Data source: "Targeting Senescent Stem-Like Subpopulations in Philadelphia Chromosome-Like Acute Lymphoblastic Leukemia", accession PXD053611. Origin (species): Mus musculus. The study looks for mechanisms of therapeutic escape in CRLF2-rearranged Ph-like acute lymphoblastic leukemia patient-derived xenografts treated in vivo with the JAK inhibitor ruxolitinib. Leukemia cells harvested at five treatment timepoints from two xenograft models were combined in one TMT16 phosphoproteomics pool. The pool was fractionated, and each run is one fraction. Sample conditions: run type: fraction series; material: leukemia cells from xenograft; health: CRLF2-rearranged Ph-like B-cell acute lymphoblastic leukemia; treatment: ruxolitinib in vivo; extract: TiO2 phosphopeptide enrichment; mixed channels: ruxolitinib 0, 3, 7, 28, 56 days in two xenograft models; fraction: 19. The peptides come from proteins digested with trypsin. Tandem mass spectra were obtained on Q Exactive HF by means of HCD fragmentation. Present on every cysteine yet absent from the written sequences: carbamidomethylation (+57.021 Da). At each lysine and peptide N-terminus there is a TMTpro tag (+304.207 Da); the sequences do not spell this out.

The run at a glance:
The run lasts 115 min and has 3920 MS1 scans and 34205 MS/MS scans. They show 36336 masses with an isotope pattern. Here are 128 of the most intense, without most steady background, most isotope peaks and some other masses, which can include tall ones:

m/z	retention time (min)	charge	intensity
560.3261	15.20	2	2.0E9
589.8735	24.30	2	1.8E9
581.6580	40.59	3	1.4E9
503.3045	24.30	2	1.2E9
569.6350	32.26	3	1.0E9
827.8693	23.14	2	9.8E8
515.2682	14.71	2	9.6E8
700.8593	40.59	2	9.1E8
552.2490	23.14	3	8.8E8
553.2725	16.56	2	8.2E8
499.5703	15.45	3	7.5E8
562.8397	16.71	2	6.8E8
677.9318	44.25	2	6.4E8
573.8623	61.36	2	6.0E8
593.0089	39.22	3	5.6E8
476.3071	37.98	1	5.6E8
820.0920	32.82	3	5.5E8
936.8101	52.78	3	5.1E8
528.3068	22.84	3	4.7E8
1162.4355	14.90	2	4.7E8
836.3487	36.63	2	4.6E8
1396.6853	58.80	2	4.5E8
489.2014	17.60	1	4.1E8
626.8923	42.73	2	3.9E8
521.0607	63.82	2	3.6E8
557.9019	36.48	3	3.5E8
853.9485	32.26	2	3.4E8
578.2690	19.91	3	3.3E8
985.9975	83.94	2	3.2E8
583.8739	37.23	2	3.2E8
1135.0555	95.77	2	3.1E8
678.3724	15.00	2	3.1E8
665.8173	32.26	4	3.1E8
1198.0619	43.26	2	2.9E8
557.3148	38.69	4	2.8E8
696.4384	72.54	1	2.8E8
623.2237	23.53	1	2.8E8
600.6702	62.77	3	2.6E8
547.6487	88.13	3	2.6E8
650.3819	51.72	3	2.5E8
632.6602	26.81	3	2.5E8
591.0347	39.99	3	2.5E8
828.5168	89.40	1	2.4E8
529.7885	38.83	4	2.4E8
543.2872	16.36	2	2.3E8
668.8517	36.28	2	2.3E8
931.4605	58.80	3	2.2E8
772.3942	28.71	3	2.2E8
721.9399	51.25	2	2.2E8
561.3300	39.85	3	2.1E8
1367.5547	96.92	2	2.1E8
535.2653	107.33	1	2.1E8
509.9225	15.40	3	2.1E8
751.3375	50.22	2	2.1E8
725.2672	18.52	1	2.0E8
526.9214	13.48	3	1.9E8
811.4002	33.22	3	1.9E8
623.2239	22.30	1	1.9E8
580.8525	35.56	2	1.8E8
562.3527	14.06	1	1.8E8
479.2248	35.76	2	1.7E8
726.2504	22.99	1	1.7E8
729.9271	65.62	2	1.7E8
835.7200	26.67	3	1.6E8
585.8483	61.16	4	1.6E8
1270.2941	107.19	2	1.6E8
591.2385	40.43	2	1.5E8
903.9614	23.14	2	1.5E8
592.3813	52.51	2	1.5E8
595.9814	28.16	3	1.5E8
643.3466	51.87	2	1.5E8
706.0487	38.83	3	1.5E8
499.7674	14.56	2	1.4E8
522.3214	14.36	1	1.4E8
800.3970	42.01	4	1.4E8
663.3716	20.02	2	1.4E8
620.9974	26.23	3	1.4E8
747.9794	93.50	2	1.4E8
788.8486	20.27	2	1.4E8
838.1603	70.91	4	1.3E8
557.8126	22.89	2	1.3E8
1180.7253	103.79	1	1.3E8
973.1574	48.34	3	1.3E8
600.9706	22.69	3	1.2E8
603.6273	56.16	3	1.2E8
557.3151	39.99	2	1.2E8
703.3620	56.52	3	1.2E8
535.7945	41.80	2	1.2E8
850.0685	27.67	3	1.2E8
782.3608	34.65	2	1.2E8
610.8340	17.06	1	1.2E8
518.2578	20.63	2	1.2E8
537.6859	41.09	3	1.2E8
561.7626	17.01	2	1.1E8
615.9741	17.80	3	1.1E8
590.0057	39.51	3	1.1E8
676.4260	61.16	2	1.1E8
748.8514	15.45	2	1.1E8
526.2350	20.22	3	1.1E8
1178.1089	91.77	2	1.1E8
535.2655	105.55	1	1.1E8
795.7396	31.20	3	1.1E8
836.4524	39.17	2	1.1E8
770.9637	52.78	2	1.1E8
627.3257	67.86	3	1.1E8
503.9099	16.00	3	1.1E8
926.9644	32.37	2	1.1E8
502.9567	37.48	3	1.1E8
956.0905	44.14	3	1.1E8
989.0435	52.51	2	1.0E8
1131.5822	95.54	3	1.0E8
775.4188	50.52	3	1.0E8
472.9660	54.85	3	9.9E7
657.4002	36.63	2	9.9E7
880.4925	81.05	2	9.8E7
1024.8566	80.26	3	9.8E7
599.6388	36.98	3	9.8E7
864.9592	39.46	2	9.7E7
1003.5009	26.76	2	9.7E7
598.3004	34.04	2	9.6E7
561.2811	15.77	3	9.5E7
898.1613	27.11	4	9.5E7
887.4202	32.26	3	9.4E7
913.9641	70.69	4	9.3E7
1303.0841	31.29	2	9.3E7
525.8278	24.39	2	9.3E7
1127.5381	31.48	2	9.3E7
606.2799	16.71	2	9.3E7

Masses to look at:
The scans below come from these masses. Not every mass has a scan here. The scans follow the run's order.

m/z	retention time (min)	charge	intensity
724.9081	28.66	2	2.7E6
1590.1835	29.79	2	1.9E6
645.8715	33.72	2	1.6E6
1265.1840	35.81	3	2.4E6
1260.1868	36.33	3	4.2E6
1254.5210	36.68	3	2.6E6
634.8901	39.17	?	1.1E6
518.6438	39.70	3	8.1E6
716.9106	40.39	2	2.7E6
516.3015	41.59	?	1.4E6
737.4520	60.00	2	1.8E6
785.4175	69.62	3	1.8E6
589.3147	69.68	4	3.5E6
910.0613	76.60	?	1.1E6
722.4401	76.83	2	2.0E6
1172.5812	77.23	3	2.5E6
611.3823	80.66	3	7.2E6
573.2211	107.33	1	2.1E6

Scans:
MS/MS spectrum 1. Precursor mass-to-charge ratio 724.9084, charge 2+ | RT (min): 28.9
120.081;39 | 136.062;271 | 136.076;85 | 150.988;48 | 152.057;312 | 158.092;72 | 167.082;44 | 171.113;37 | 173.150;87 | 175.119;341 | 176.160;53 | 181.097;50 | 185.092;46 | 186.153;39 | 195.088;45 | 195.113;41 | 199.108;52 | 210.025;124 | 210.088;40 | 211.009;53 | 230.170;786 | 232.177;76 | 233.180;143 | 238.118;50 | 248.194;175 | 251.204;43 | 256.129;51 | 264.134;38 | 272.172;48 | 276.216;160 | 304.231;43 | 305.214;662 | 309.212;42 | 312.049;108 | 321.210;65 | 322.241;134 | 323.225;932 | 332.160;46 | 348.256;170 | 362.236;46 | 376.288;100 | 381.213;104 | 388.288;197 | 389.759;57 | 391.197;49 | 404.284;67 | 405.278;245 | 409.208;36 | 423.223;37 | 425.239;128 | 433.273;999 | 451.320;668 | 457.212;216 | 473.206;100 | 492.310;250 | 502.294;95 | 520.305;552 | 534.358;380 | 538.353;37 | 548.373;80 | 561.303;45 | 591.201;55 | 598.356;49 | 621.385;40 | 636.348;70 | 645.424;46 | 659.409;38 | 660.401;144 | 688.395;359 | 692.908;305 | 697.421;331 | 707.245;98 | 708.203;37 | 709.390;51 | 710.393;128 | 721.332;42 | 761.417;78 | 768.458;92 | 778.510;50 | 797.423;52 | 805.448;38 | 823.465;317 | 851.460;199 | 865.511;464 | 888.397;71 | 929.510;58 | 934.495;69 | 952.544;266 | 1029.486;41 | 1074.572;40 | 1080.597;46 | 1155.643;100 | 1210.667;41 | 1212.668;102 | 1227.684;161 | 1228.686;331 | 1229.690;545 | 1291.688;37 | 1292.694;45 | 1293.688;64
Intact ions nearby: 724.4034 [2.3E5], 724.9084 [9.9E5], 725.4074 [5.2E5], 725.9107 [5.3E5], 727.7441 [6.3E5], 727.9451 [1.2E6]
Marked peaks: 136.08 = imm Y; 238.12 = internal SPA-H2O; 256.13 = internal SPA; 305.21 = intact tag; 332.16 = internal PAY; 405.28 = a1; 433.27 = b1; 451.32 = y1; 492.31 = a2; 502.29 = b2-H2O; 520.31 = b2; 534.36 = y2-CH4SO; 598.36 = y2; 660.40 = a4; 688.40 = b4; 692.91 = p-CH4SO++; 697.42 = y3-CH4SO; 761.42 = y3; 768.46 = y4-CH4SO; 823.47 = a5; 851.46 = b5; 865.51 = y5-CH4SO; 929.51 = y5; 934.50 = b6-CH4SO; 952.54 = y6-CH4SO
Peptide matches:
1) QSPAYM(ox)K: 95%

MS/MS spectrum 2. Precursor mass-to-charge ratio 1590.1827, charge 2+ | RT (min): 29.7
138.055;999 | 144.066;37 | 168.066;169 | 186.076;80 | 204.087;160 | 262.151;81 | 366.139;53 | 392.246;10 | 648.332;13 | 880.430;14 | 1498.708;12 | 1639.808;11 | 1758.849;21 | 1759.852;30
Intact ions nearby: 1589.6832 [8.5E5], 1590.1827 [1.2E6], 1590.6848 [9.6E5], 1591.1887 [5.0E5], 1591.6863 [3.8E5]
Marked peaks: nothing assigned
Peptide matches: unassigned

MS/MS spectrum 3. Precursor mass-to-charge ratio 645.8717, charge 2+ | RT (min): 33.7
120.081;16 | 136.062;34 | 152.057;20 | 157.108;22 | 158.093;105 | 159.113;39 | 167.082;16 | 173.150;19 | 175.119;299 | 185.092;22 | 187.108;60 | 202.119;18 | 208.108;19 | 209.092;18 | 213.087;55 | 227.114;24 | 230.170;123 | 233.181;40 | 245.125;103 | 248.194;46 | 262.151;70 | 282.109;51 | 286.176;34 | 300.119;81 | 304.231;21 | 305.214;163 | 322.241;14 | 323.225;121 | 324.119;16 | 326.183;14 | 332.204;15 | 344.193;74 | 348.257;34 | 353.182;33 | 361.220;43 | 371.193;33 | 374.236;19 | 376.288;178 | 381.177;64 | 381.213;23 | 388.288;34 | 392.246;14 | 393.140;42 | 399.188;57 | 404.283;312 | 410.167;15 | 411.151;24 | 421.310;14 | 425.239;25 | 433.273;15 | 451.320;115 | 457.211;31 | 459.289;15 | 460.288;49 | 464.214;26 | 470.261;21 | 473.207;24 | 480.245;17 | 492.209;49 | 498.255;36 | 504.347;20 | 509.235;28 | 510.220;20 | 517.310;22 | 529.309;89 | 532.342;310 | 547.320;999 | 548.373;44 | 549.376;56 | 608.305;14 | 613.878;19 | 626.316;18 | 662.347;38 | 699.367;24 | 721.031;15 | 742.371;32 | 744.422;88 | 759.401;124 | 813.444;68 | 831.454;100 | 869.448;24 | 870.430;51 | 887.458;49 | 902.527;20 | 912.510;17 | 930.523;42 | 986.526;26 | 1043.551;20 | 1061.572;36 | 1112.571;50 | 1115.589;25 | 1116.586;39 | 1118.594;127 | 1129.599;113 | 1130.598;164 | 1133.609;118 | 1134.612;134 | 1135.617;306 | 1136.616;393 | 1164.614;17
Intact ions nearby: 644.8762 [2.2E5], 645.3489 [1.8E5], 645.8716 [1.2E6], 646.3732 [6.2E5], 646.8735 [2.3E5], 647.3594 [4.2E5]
Marked peaks: 157.11 = y1-H2O; 158.09 = y1-NH3; 159.11 = internal SV-CO; 175.12 = y1; 185.09 = internal PD-CO; 187.11 = internal SV; 213.09 = internal PD; 245.13 = y2-NH3; 262.15 = y2; 282.11 = internal PDS-H2O; 286.18 = internal SVV; 300.12 = internal PDS; 305.21 = intact tag; 344.19 = y3-NH3; 361.22 = y3; 376.29 = a1; 399.19 = internal PDSV; 404.28 = b1; 460.29 = y4; 498.26 = internal PDSVV; 504.35 = a2; 529.31 = y5-H2O; 532.34 = b2; 547.32 = y5; 662.35 = y6; 742.37 = y7-NH3; 744.42 = b4; 759.40 = y7; 813.44 = b5-H2O; 831.45 = b5; 869.45 = y8-H2O; 870.43 = y8-NH3; 887.46 = y8; 902.53 = a6; 912.51 = b6-H2O; 930.52 = b6
Peptide matches:
1) VQPDSVVSR: 99%

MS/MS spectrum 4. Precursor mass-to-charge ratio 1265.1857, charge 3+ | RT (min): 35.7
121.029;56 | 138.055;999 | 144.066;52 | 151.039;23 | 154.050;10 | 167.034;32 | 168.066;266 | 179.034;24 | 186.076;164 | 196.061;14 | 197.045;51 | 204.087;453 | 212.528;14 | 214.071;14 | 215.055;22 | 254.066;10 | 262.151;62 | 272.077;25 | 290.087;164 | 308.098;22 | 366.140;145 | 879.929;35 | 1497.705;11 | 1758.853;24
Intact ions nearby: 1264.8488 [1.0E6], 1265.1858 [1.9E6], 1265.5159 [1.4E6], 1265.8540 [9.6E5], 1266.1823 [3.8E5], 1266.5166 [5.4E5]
Marked peaks: nothing assigned
Peptide matches: no peptide assigned

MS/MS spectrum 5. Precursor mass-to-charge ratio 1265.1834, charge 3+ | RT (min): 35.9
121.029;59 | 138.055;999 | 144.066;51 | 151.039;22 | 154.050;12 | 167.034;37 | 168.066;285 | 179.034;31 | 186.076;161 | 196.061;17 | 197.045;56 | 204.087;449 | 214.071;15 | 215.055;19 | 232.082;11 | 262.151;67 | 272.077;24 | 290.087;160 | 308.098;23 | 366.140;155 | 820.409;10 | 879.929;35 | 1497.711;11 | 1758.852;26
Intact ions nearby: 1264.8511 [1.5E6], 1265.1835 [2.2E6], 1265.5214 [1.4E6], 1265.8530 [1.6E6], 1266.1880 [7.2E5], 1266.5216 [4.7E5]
Marked peaks: nothing assigned
Peptide matches: none found

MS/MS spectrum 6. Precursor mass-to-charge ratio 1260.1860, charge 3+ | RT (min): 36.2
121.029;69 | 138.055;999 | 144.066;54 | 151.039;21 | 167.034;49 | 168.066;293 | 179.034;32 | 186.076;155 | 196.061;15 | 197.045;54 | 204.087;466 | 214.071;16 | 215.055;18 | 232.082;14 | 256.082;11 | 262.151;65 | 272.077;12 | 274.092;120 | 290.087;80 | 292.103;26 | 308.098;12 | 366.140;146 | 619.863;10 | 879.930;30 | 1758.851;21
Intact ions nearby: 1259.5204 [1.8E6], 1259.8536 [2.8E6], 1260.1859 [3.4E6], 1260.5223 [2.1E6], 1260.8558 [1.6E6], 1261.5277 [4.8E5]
Marked peaks: nothing assigned
Peptide matches: unassigned

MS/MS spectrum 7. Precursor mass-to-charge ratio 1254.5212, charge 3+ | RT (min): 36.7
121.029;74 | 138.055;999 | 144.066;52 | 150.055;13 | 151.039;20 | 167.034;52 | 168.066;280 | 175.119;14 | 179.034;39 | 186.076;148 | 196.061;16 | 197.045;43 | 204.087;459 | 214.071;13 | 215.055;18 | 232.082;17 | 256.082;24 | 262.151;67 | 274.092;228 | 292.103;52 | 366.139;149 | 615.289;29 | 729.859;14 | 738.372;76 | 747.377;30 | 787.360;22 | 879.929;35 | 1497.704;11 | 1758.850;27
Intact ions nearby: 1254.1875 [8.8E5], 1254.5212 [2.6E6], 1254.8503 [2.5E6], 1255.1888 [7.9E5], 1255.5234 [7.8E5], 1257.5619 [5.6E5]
Marked peaks: nothing assigned
Peptide matches: no peptide assigned

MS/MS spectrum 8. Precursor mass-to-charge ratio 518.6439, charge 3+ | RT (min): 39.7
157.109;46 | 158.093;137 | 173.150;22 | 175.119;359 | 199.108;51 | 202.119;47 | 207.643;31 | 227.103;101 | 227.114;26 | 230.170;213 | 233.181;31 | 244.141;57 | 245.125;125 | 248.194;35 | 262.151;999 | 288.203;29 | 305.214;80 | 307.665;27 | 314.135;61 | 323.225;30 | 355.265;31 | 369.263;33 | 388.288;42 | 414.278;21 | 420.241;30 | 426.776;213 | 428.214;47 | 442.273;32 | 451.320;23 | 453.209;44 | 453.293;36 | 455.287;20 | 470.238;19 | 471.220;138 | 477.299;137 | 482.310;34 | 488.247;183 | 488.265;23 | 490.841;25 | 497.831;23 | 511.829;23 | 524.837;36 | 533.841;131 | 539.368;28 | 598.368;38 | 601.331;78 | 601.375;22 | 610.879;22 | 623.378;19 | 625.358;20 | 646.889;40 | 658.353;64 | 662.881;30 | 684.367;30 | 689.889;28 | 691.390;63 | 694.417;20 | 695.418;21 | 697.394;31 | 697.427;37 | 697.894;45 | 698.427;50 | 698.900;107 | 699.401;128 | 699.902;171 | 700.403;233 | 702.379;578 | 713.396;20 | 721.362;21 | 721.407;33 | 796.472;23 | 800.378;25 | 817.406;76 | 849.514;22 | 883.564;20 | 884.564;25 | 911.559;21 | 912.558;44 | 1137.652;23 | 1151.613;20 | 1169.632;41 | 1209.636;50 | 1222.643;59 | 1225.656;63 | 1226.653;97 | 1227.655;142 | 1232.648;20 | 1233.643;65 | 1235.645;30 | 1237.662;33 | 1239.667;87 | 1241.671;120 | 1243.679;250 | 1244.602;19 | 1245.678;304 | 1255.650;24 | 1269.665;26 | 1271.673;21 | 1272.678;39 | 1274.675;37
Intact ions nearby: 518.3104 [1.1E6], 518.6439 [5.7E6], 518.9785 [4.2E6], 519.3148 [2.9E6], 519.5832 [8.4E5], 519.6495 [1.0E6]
Marked peaks: 157.11 = y1-H2O; 158.09 = y1-NH3; 175.12 = y1; 199.11 = internal PE-CO; 227.10 = internal PE; 244.14 = y2-H2O; 245.13 = y2-NH3; 262.15 = y2; 305.21 = intact tag; 314.14 = internal PES; 369.26 = b1++; 426.78 = b2++; 470.24 = y4-H2O; 471.22 = y4-NH3; 477.30 = b3++; 488.25 = y4; 524.84 = b4-H2O++; 533.84 = b4++; 601.33 = y5; 646.89 = b6++; 684.37 = y6-H2O; 702.38 = y6; 800.38 = y7-NH3; 817.41 = y7
Peptide matches:
1) KDTLPESR: 99%

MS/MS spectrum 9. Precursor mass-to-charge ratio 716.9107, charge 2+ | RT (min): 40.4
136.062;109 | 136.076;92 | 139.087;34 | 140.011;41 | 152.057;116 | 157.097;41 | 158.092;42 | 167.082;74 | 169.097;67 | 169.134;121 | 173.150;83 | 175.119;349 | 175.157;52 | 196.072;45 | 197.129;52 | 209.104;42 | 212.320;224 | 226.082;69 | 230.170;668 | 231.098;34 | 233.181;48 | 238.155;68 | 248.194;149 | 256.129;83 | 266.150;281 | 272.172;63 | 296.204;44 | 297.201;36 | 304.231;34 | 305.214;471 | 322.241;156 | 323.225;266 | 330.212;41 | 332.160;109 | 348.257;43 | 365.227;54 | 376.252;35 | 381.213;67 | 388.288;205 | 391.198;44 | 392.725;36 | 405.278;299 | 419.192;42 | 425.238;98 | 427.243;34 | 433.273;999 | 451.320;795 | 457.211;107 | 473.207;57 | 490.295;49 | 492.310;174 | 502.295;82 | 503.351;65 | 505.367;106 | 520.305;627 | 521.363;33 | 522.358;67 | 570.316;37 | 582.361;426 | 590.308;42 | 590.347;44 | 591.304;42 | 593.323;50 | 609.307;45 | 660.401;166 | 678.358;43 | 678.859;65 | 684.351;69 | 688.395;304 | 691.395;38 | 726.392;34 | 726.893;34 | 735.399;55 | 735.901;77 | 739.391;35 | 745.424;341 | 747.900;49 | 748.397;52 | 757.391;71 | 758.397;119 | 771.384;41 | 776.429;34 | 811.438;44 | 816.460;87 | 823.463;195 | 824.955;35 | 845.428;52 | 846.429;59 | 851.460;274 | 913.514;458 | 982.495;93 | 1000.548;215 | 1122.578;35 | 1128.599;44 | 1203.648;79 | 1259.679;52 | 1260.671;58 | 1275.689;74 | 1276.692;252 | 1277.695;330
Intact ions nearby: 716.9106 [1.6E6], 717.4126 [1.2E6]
Relative to scan 1, the neutral mass is about 16.00 Da lighter. Recurring here: that scan's b1, b2, b4, b5 and y1. Moved by the same mass: that scan's y2 to 582.36, y3 to 745.42, y5 to 913.51.
Marked peaks: 136.08 = imm Y; 169.10 = internal PA; 256.13 = internal SPA; 305.21 = intact tag; 332.16 = internal PAY; 405.28 = a1; 419.19 = internal SPAY; 433.27 = b1; 451.32 = y1; 492.31 = a2; 502.30 = b2-H2O; 520.31 = b2; 582.36 = y2; 660.40 = a4; 688.40 = b4; 745.42 = y3; 816.46 = y4; 823.46 = a5; 851.46 = b5; 913.51 = y5; 982.50 = b6; 1000.55 = y6
Peptide matches:
1) QSPAYMK: 99%

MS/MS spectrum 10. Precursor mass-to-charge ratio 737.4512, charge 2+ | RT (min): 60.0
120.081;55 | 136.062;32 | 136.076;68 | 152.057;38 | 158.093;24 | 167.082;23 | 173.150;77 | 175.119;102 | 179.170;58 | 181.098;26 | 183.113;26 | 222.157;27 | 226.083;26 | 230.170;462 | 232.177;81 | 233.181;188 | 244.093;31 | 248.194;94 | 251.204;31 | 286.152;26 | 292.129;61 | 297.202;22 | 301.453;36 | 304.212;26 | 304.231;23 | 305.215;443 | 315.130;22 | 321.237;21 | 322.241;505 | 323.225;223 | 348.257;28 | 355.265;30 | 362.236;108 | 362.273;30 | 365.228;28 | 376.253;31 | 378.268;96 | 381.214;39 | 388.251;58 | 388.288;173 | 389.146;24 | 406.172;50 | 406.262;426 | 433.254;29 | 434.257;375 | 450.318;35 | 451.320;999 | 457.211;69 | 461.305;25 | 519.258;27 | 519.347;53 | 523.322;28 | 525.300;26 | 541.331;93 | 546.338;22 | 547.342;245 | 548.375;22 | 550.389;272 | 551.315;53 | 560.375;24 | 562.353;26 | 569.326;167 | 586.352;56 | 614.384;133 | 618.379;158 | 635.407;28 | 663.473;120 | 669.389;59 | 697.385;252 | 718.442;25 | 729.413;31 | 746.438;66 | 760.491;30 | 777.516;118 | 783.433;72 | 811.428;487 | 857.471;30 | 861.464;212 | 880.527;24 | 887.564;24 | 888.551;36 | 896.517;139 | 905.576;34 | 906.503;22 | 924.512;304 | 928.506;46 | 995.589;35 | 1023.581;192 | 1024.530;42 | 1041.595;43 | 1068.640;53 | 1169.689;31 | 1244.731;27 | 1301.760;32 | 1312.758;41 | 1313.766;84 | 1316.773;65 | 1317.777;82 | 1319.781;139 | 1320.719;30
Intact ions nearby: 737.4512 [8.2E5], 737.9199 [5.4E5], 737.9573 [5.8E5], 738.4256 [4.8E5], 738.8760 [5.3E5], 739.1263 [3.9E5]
Marked peaks: 136.08 = imm Y; 305.22 = intact tag; 378.27 = a1; 406.17 = internal YQN; 406.26 = b1; 451.32 = y1; 519.26 = internal YQNL; 541.33 = a2; 550.39 = y2; 551.32 = b2-H2O; 569.33 = b2; 663.47 = y3; 669.39 = a3; 697.39 = b3; 760.49 = y4-NH3; 777.52 = y4; 783.43 = a4; 811.43 = b4; 888.55 = y5-NH3; 896.52 = a5; 905.58 = y5; 906.50 = b5-H2O; 924.51 = b5; 995.59 = a6; 1023.58 = b6; 1068.64 = y6
Peptide matches:
1) TYQNLVK: 99%

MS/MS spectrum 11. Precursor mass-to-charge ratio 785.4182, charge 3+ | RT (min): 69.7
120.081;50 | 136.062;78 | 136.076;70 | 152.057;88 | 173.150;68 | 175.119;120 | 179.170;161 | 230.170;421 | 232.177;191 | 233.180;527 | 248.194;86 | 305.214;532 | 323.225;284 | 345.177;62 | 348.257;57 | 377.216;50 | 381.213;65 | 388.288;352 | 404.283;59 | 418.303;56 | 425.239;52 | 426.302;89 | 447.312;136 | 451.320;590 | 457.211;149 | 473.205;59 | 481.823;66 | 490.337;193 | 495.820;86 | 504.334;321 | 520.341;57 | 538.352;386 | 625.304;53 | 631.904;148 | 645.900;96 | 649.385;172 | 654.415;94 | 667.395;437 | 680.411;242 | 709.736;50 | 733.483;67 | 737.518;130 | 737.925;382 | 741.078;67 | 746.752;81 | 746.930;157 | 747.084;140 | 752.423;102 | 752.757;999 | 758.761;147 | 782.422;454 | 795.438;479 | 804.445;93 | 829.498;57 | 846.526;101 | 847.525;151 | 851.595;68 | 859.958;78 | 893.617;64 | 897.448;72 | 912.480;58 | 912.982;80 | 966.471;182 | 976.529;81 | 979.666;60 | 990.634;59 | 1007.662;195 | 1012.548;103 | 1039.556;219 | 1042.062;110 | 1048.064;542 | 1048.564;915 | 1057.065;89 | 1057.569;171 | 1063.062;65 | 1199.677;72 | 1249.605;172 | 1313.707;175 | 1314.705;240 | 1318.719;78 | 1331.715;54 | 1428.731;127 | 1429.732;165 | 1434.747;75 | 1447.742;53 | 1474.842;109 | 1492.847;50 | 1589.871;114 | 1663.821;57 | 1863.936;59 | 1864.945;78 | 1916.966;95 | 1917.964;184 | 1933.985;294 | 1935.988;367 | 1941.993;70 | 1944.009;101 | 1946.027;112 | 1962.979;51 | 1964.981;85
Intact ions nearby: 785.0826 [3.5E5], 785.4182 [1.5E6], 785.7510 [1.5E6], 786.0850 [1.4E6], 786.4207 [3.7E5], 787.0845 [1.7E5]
Marked peaks: 305.21 = intact tag; 447.31 = b2++; 451.32 = y1; 495.82 = b3-NH3++; 504.33 = b3++; 520.34 = y2-H2O; 538.35 = y2; 625.30 = y8-H3PO4++; 645.90 = b5++; 649.39 = y3-H2O; 667.40 = y3; 680.41 = b6-H3PO4++; 737.52 = b1; 737.93 = b7-H3PO4++; 752.76 = p-H3PO4+++; 782.42 = y4; 795.44 = b8-H3PO4++; 859.96 = b9-H3PO4++; 893.62 = b2; 897.45 = y5; 966.47 = y6-H3PO4; 979.67 = a3; 990.63 = b3-NH3; 1007.66 = b3; 1249.61 = y8-H3PO4; 1474.84 = b7-H3PO4; 1589.87 = b8-H3PO4
Peptide matches:
1) KRNPWS(ph)DDESK: 99%

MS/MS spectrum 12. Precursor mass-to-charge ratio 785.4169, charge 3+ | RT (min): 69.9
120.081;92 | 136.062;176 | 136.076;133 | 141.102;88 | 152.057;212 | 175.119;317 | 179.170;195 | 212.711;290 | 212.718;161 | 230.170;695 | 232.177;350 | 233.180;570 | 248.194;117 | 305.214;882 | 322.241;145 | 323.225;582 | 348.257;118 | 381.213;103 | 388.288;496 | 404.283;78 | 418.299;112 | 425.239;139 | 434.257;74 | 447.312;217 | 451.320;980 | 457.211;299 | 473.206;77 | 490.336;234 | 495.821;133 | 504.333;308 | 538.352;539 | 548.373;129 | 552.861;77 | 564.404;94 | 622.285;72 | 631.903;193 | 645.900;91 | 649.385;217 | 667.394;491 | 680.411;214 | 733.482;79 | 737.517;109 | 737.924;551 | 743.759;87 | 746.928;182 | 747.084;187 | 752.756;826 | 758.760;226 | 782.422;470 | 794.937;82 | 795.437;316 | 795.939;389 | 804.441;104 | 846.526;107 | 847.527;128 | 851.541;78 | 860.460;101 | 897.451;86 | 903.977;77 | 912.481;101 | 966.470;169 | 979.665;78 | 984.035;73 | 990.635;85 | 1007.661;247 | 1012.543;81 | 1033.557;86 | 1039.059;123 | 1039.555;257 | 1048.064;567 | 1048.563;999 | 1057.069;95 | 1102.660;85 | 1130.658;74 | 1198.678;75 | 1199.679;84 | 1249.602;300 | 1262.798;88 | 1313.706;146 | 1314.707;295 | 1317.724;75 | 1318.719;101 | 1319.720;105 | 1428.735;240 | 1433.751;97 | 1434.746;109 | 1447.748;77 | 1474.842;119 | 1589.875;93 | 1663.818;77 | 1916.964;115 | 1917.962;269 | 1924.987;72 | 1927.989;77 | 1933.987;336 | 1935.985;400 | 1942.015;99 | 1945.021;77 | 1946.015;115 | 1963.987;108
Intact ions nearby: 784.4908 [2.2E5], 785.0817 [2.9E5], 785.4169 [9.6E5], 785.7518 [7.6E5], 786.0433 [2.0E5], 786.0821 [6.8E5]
Same precursor as scan 11 and at about the same time. The peaks in common include scan 11's b3, b3++, b5++, y1, y2, y3, y4 and y5.
Marked peaks: 305.21 = intact tag; 447.31 = b2++; 451.32 = y1; 495.82 = b3-NH3++; 504.33 = b3++; 538.35 = y2; 552.86 = b4++; 645.90 = b5++; 649.39 = y3-H2O; 667.39 = y3; 680.41 = b6-H3PO4++; 737.52 = b1; 737.92 = b7-H3PO4++; 752.76 = p-H3PO4+++; 782.42 = y4; 795.44 = b8-H3PO4++; 795.94 = b8-H3PO4++ 13C; 897.45 = y5; 966.47 = y6-H3PO4; 979.67 = a3; 990.64 = b3-NH3; 1007.66 = b3; 1249.60 = y8-H3PO4; 1474.84 = b7-H3PO4; 1589.88 = b8-H3PO4
Peptide matches:
1) KRNPWS(ph)DDESK: 99%

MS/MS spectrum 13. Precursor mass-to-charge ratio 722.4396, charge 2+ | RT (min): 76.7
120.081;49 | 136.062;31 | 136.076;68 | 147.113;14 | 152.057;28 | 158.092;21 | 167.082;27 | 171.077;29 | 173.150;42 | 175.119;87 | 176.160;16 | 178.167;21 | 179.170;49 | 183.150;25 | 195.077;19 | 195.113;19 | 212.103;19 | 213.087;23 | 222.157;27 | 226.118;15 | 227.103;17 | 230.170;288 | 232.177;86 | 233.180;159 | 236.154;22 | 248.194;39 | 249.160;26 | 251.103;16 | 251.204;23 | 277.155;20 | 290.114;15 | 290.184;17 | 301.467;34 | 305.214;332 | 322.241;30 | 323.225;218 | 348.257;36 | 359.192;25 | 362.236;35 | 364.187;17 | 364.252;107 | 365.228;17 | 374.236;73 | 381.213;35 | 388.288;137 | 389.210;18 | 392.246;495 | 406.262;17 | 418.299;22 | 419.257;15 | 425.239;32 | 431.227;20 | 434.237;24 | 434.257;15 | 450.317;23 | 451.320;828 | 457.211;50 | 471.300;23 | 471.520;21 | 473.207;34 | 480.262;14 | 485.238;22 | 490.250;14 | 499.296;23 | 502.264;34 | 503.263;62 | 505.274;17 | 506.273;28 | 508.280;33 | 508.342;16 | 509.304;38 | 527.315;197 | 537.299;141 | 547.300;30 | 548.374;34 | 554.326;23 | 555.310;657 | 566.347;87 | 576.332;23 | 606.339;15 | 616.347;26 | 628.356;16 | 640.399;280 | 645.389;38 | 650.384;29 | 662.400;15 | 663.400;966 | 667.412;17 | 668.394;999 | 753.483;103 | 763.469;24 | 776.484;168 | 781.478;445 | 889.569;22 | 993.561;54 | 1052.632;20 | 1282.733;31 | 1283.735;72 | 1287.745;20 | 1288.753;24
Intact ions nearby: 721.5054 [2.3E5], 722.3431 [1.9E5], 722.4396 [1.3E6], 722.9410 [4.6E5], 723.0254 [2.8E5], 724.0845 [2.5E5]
Marked peaks: 136.08 = imm Y; 213.09 = internal PD; 249.16 = internal YL-CO; 277.16 = internal YL; 305.21 = intact tag; 364.25 = a1; 392.25 = b1; 451.32 = y1; 527.32 = a2; 537.30 = b2-H2O; 555.31 = b2; 566.35 = y2; 640.40 = a3; 645.39 = y3-H2O; 650.38 = b3-H2O; 663.40 = y3; 668.39 = b3; 753.48 = a4; 763.47 = b4-H2O; 776.48 = y4; 781.48 = b4; 889.57 = y5; 993.56 = b6; 1052.63 = y6
Peptide matches:
1) SYLLPDK: 99%

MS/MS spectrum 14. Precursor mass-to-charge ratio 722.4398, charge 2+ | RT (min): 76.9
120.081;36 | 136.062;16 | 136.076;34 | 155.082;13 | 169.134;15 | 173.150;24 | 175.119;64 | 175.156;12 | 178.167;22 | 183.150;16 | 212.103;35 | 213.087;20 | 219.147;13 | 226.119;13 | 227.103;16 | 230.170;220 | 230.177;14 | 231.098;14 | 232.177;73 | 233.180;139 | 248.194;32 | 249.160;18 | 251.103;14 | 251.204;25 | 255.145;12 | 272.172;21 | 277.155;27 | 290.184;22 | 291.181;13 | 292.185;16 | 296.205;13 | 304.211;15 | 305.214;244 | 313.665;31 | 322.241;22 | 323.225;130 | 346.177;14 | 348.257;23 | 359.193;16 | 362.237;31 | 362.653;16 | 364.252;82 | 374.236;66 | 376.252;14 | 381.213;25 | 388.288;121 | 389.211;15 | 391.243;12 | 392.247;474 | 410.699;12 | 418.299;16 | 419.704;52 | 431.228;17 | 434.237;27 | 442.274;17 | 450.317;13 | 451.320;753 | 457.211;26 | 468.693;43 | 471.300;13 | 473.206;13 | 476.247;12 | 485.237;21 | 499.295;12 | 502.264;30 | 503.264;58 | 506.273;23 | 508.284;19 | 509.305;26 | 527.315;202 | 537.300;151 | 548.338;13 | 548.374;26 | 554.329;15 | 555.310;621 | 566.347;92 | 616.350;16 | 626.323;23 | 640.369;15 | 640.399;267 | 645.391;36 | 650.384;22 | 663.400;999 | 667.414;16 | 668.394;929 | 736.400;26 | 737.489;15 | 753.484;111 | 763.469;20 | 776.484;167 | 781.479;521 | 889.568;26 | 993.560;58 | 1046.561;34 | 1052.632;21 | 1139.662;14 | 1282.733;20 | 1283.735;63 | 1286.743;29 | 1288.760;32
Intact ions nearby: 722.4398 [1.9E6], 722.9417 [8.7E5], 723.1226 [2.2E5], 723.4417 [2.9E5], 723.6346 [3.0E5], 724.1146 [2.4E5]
Same precursor as scan 13 and at about the same time. The peaks in common include scan 13's b4, b6, y1, y2, y3, y4, y5 and y6.
Marked peaks: 136.08 = imm Y; 213.09 = internal PD; 249.16 = internal YL-CO; 277.16 = internal YL; 305.21 = intact tag; 364.25 = a1; 392.25 = b1; 451.32 = y1; 527.32 = a2; 537.30 = b2-H2O; 548.34 = y2-H2O; 555.31 = b2; 566.35 = y2; 640.40 = a3; 645.39 = y3-H2O; 650.38 = b3-H2O; 663.40 = y3; 668.39 = b3; 753.48 = a4; 763.47 = b4-H2O; 776.48 = y4; 781.48 = b4; 889.57 = y5; 993.56 = b6; 1052.63 = y6
Peptide matches:
1) SYLLPDK: 99%

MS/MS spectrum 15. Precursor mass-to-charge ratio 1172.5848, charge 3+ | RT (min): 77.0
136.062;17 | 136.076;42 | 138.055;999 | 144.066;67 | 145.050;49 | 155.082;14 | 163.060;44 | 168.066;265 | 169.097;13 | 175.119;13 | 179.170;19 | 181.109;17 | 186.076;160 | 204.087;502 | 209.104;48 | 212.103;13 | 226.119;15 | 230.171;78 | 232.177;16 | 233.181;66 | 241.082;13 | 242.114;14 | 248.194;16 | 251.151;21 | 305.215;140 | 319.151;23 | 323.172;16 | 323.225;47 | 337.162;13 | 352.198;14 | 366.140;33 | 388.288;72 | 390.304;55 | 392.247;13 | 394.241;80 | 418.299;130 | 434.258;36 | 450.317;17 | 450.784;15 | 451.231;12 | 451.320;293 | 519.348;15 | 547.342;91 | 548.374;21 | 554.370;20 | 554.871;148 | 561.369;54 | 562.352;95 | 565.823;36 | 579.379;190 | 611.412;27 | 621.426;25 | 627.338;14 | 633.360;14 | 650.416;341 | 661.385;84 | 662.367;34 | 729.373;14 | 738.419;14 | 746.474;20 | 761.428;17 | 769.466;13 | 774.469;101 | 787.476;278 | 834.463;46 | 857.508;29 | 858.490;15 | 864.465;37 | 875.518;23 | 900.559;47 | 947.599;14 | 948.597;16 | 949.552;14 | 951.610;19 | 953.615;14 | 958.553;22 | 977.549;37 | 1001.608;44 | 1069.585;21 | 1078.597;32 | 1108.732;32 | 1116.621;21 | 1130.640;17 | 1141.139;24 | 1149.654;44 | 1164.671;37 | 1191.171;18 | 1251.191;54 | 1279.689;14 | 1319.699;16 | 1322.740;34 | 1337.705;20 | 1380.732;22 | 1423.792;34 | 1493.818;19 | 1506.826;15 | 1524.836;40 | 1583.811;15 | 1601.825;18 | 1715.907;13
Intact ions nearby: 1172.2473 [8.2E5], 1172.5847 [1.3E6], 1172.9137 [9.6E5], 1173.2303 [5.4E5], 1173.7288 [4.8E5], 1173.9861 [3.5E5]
Marked peaks: 136.08 = imm Y; 138.06 = HexNAc fragment; 144.07 = HexNAc fragment; 168.07 = HexNAc-2H2O; 181.11 = internal HA-CO; 186.08 = HexNAc-H2O; 204.09 = HexNAc; 209.10 = internal HA; 251.15 = internal IH; 305.22 = intact tag; 337.16 = internal HAQ; 352.20 = internal TIH; 366.14 = HexHexNAc; 390.30 = a1; 394.24 = y4++; 418.30 = b1; 450.78 = y5++; 451.32 = y1; 519.35 = a2; 547.34 = b2; 561.37 = y2-H2O; 562.35 = y2-NH3; 579.38 = y2; 633.36 = y8++; 650.42 = y3; 661.39 = b3; 746.47 = a4; 769.47 = y4-H2O; 774.47 = b4; 787.48 = y4; 834.46 = Y1+++; 857.51 = b5-H2O; 858.49 = b5-NH3; 875.52 = b5; 900.56 = y5; 958.55 = b6-H2O; 1001.61 = y6; 1116.62 = b8-H2O; 1149.65 = Y0++; 1164.67 = y7; 1251.19 = Y1++; 1279.69 = b9-H2O; 1322.74 = y9; 1380.73 = b10-H2O; 1423.79 = y10; 1493.82 = b11-H2O; 1506.83 = y11-H2O; 1524.84 = y11
Peptide matches:
1) LEN(HexNAc2Hex5)ITTGTYTIHAQK selected as M+1: 90%

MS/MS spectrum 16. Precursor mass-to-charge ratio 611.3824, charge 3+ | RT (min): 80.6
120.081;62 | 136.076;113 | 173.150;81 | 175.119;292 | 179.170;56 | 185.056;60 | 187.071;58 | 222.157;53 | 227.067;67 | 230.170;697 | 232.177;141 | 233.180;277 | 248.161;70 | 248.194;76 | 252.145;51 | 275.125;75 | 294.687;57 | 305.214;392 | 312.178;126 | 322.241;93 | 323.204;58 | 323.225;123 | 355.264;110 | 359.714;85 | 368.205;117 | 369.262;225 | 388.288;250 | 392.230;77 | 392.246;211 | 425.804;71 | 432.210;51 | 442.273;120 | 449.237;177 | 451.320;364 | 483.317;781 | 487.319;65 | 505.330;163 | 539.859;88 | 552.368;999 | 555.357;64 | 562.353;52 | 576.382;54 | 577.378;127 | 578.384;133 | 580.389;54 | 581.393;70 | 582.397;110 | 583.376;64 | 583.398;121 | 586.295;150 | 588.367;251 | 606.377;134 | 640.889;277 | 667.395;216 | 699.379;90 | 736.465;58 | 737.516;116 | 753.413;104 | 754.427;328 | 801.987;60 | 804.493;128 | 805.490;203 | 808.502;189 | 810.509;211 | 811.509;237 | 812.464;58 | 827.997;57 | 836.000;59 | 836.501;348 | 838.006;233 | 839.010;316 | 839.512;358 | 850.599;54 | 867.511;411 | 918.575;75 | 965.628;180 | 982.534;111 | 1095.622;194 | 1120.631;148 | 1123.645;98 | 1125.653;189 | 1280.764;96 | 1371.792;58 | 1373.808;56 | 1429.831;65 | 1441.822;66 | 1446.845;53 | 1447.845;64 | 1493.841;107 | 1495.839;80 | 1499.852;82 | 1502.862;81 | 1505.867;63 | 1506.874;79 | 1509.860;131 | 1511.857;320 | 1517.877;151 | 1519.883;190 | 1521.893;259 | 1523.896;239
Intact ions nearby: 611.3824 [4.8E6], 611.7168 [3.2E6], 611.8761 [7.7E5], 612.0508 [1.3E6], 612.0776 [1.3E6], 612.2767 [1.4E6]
Marked peaks: 305.21 = intact tag; 369.26 = b1++; 425.80 = b2++; 451.32 = y1; 483.32 = b3++; 539.86 = b4++; 552.37 = y2; 583.38 = b5++; 640.89 = b6++; 667.40 = y3; 737.52 = b1; 754.43 = y4; 850.60 = b2; 867.51 = y5; 965.63 = b3; 982.53 = y6; 1095.62 = y7; 1280.76 = b6
Peptide matches:
1) KLDLSDTK: 99%

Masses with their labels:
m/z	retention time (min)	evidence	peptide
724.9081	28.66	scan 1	QSPAYM(ox)K
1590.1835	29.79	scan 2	no label
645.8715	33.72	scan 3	VQPDSVVSR
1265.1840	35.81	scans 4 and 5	no label
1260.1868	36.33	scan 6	no label
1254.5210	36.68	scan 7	no label
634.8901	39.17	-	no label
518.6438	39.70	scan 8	KDTLPESR
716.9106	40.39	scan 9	QSPAYMK
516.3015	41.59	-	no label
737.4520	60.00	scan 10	TYQNLVK
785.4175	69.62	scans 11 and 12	KRNPWS(ph)DDESK
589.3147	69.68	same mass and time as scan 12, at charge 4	KRNPWS(ph)DDESK
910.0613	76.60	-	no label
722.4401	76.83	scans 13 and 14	SYLLPDK
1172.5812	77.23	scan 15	LEN(HexNAc2Hex5)ITTGTYTIHAQK selected as M+1
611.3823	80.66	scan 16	KLDLSDTK
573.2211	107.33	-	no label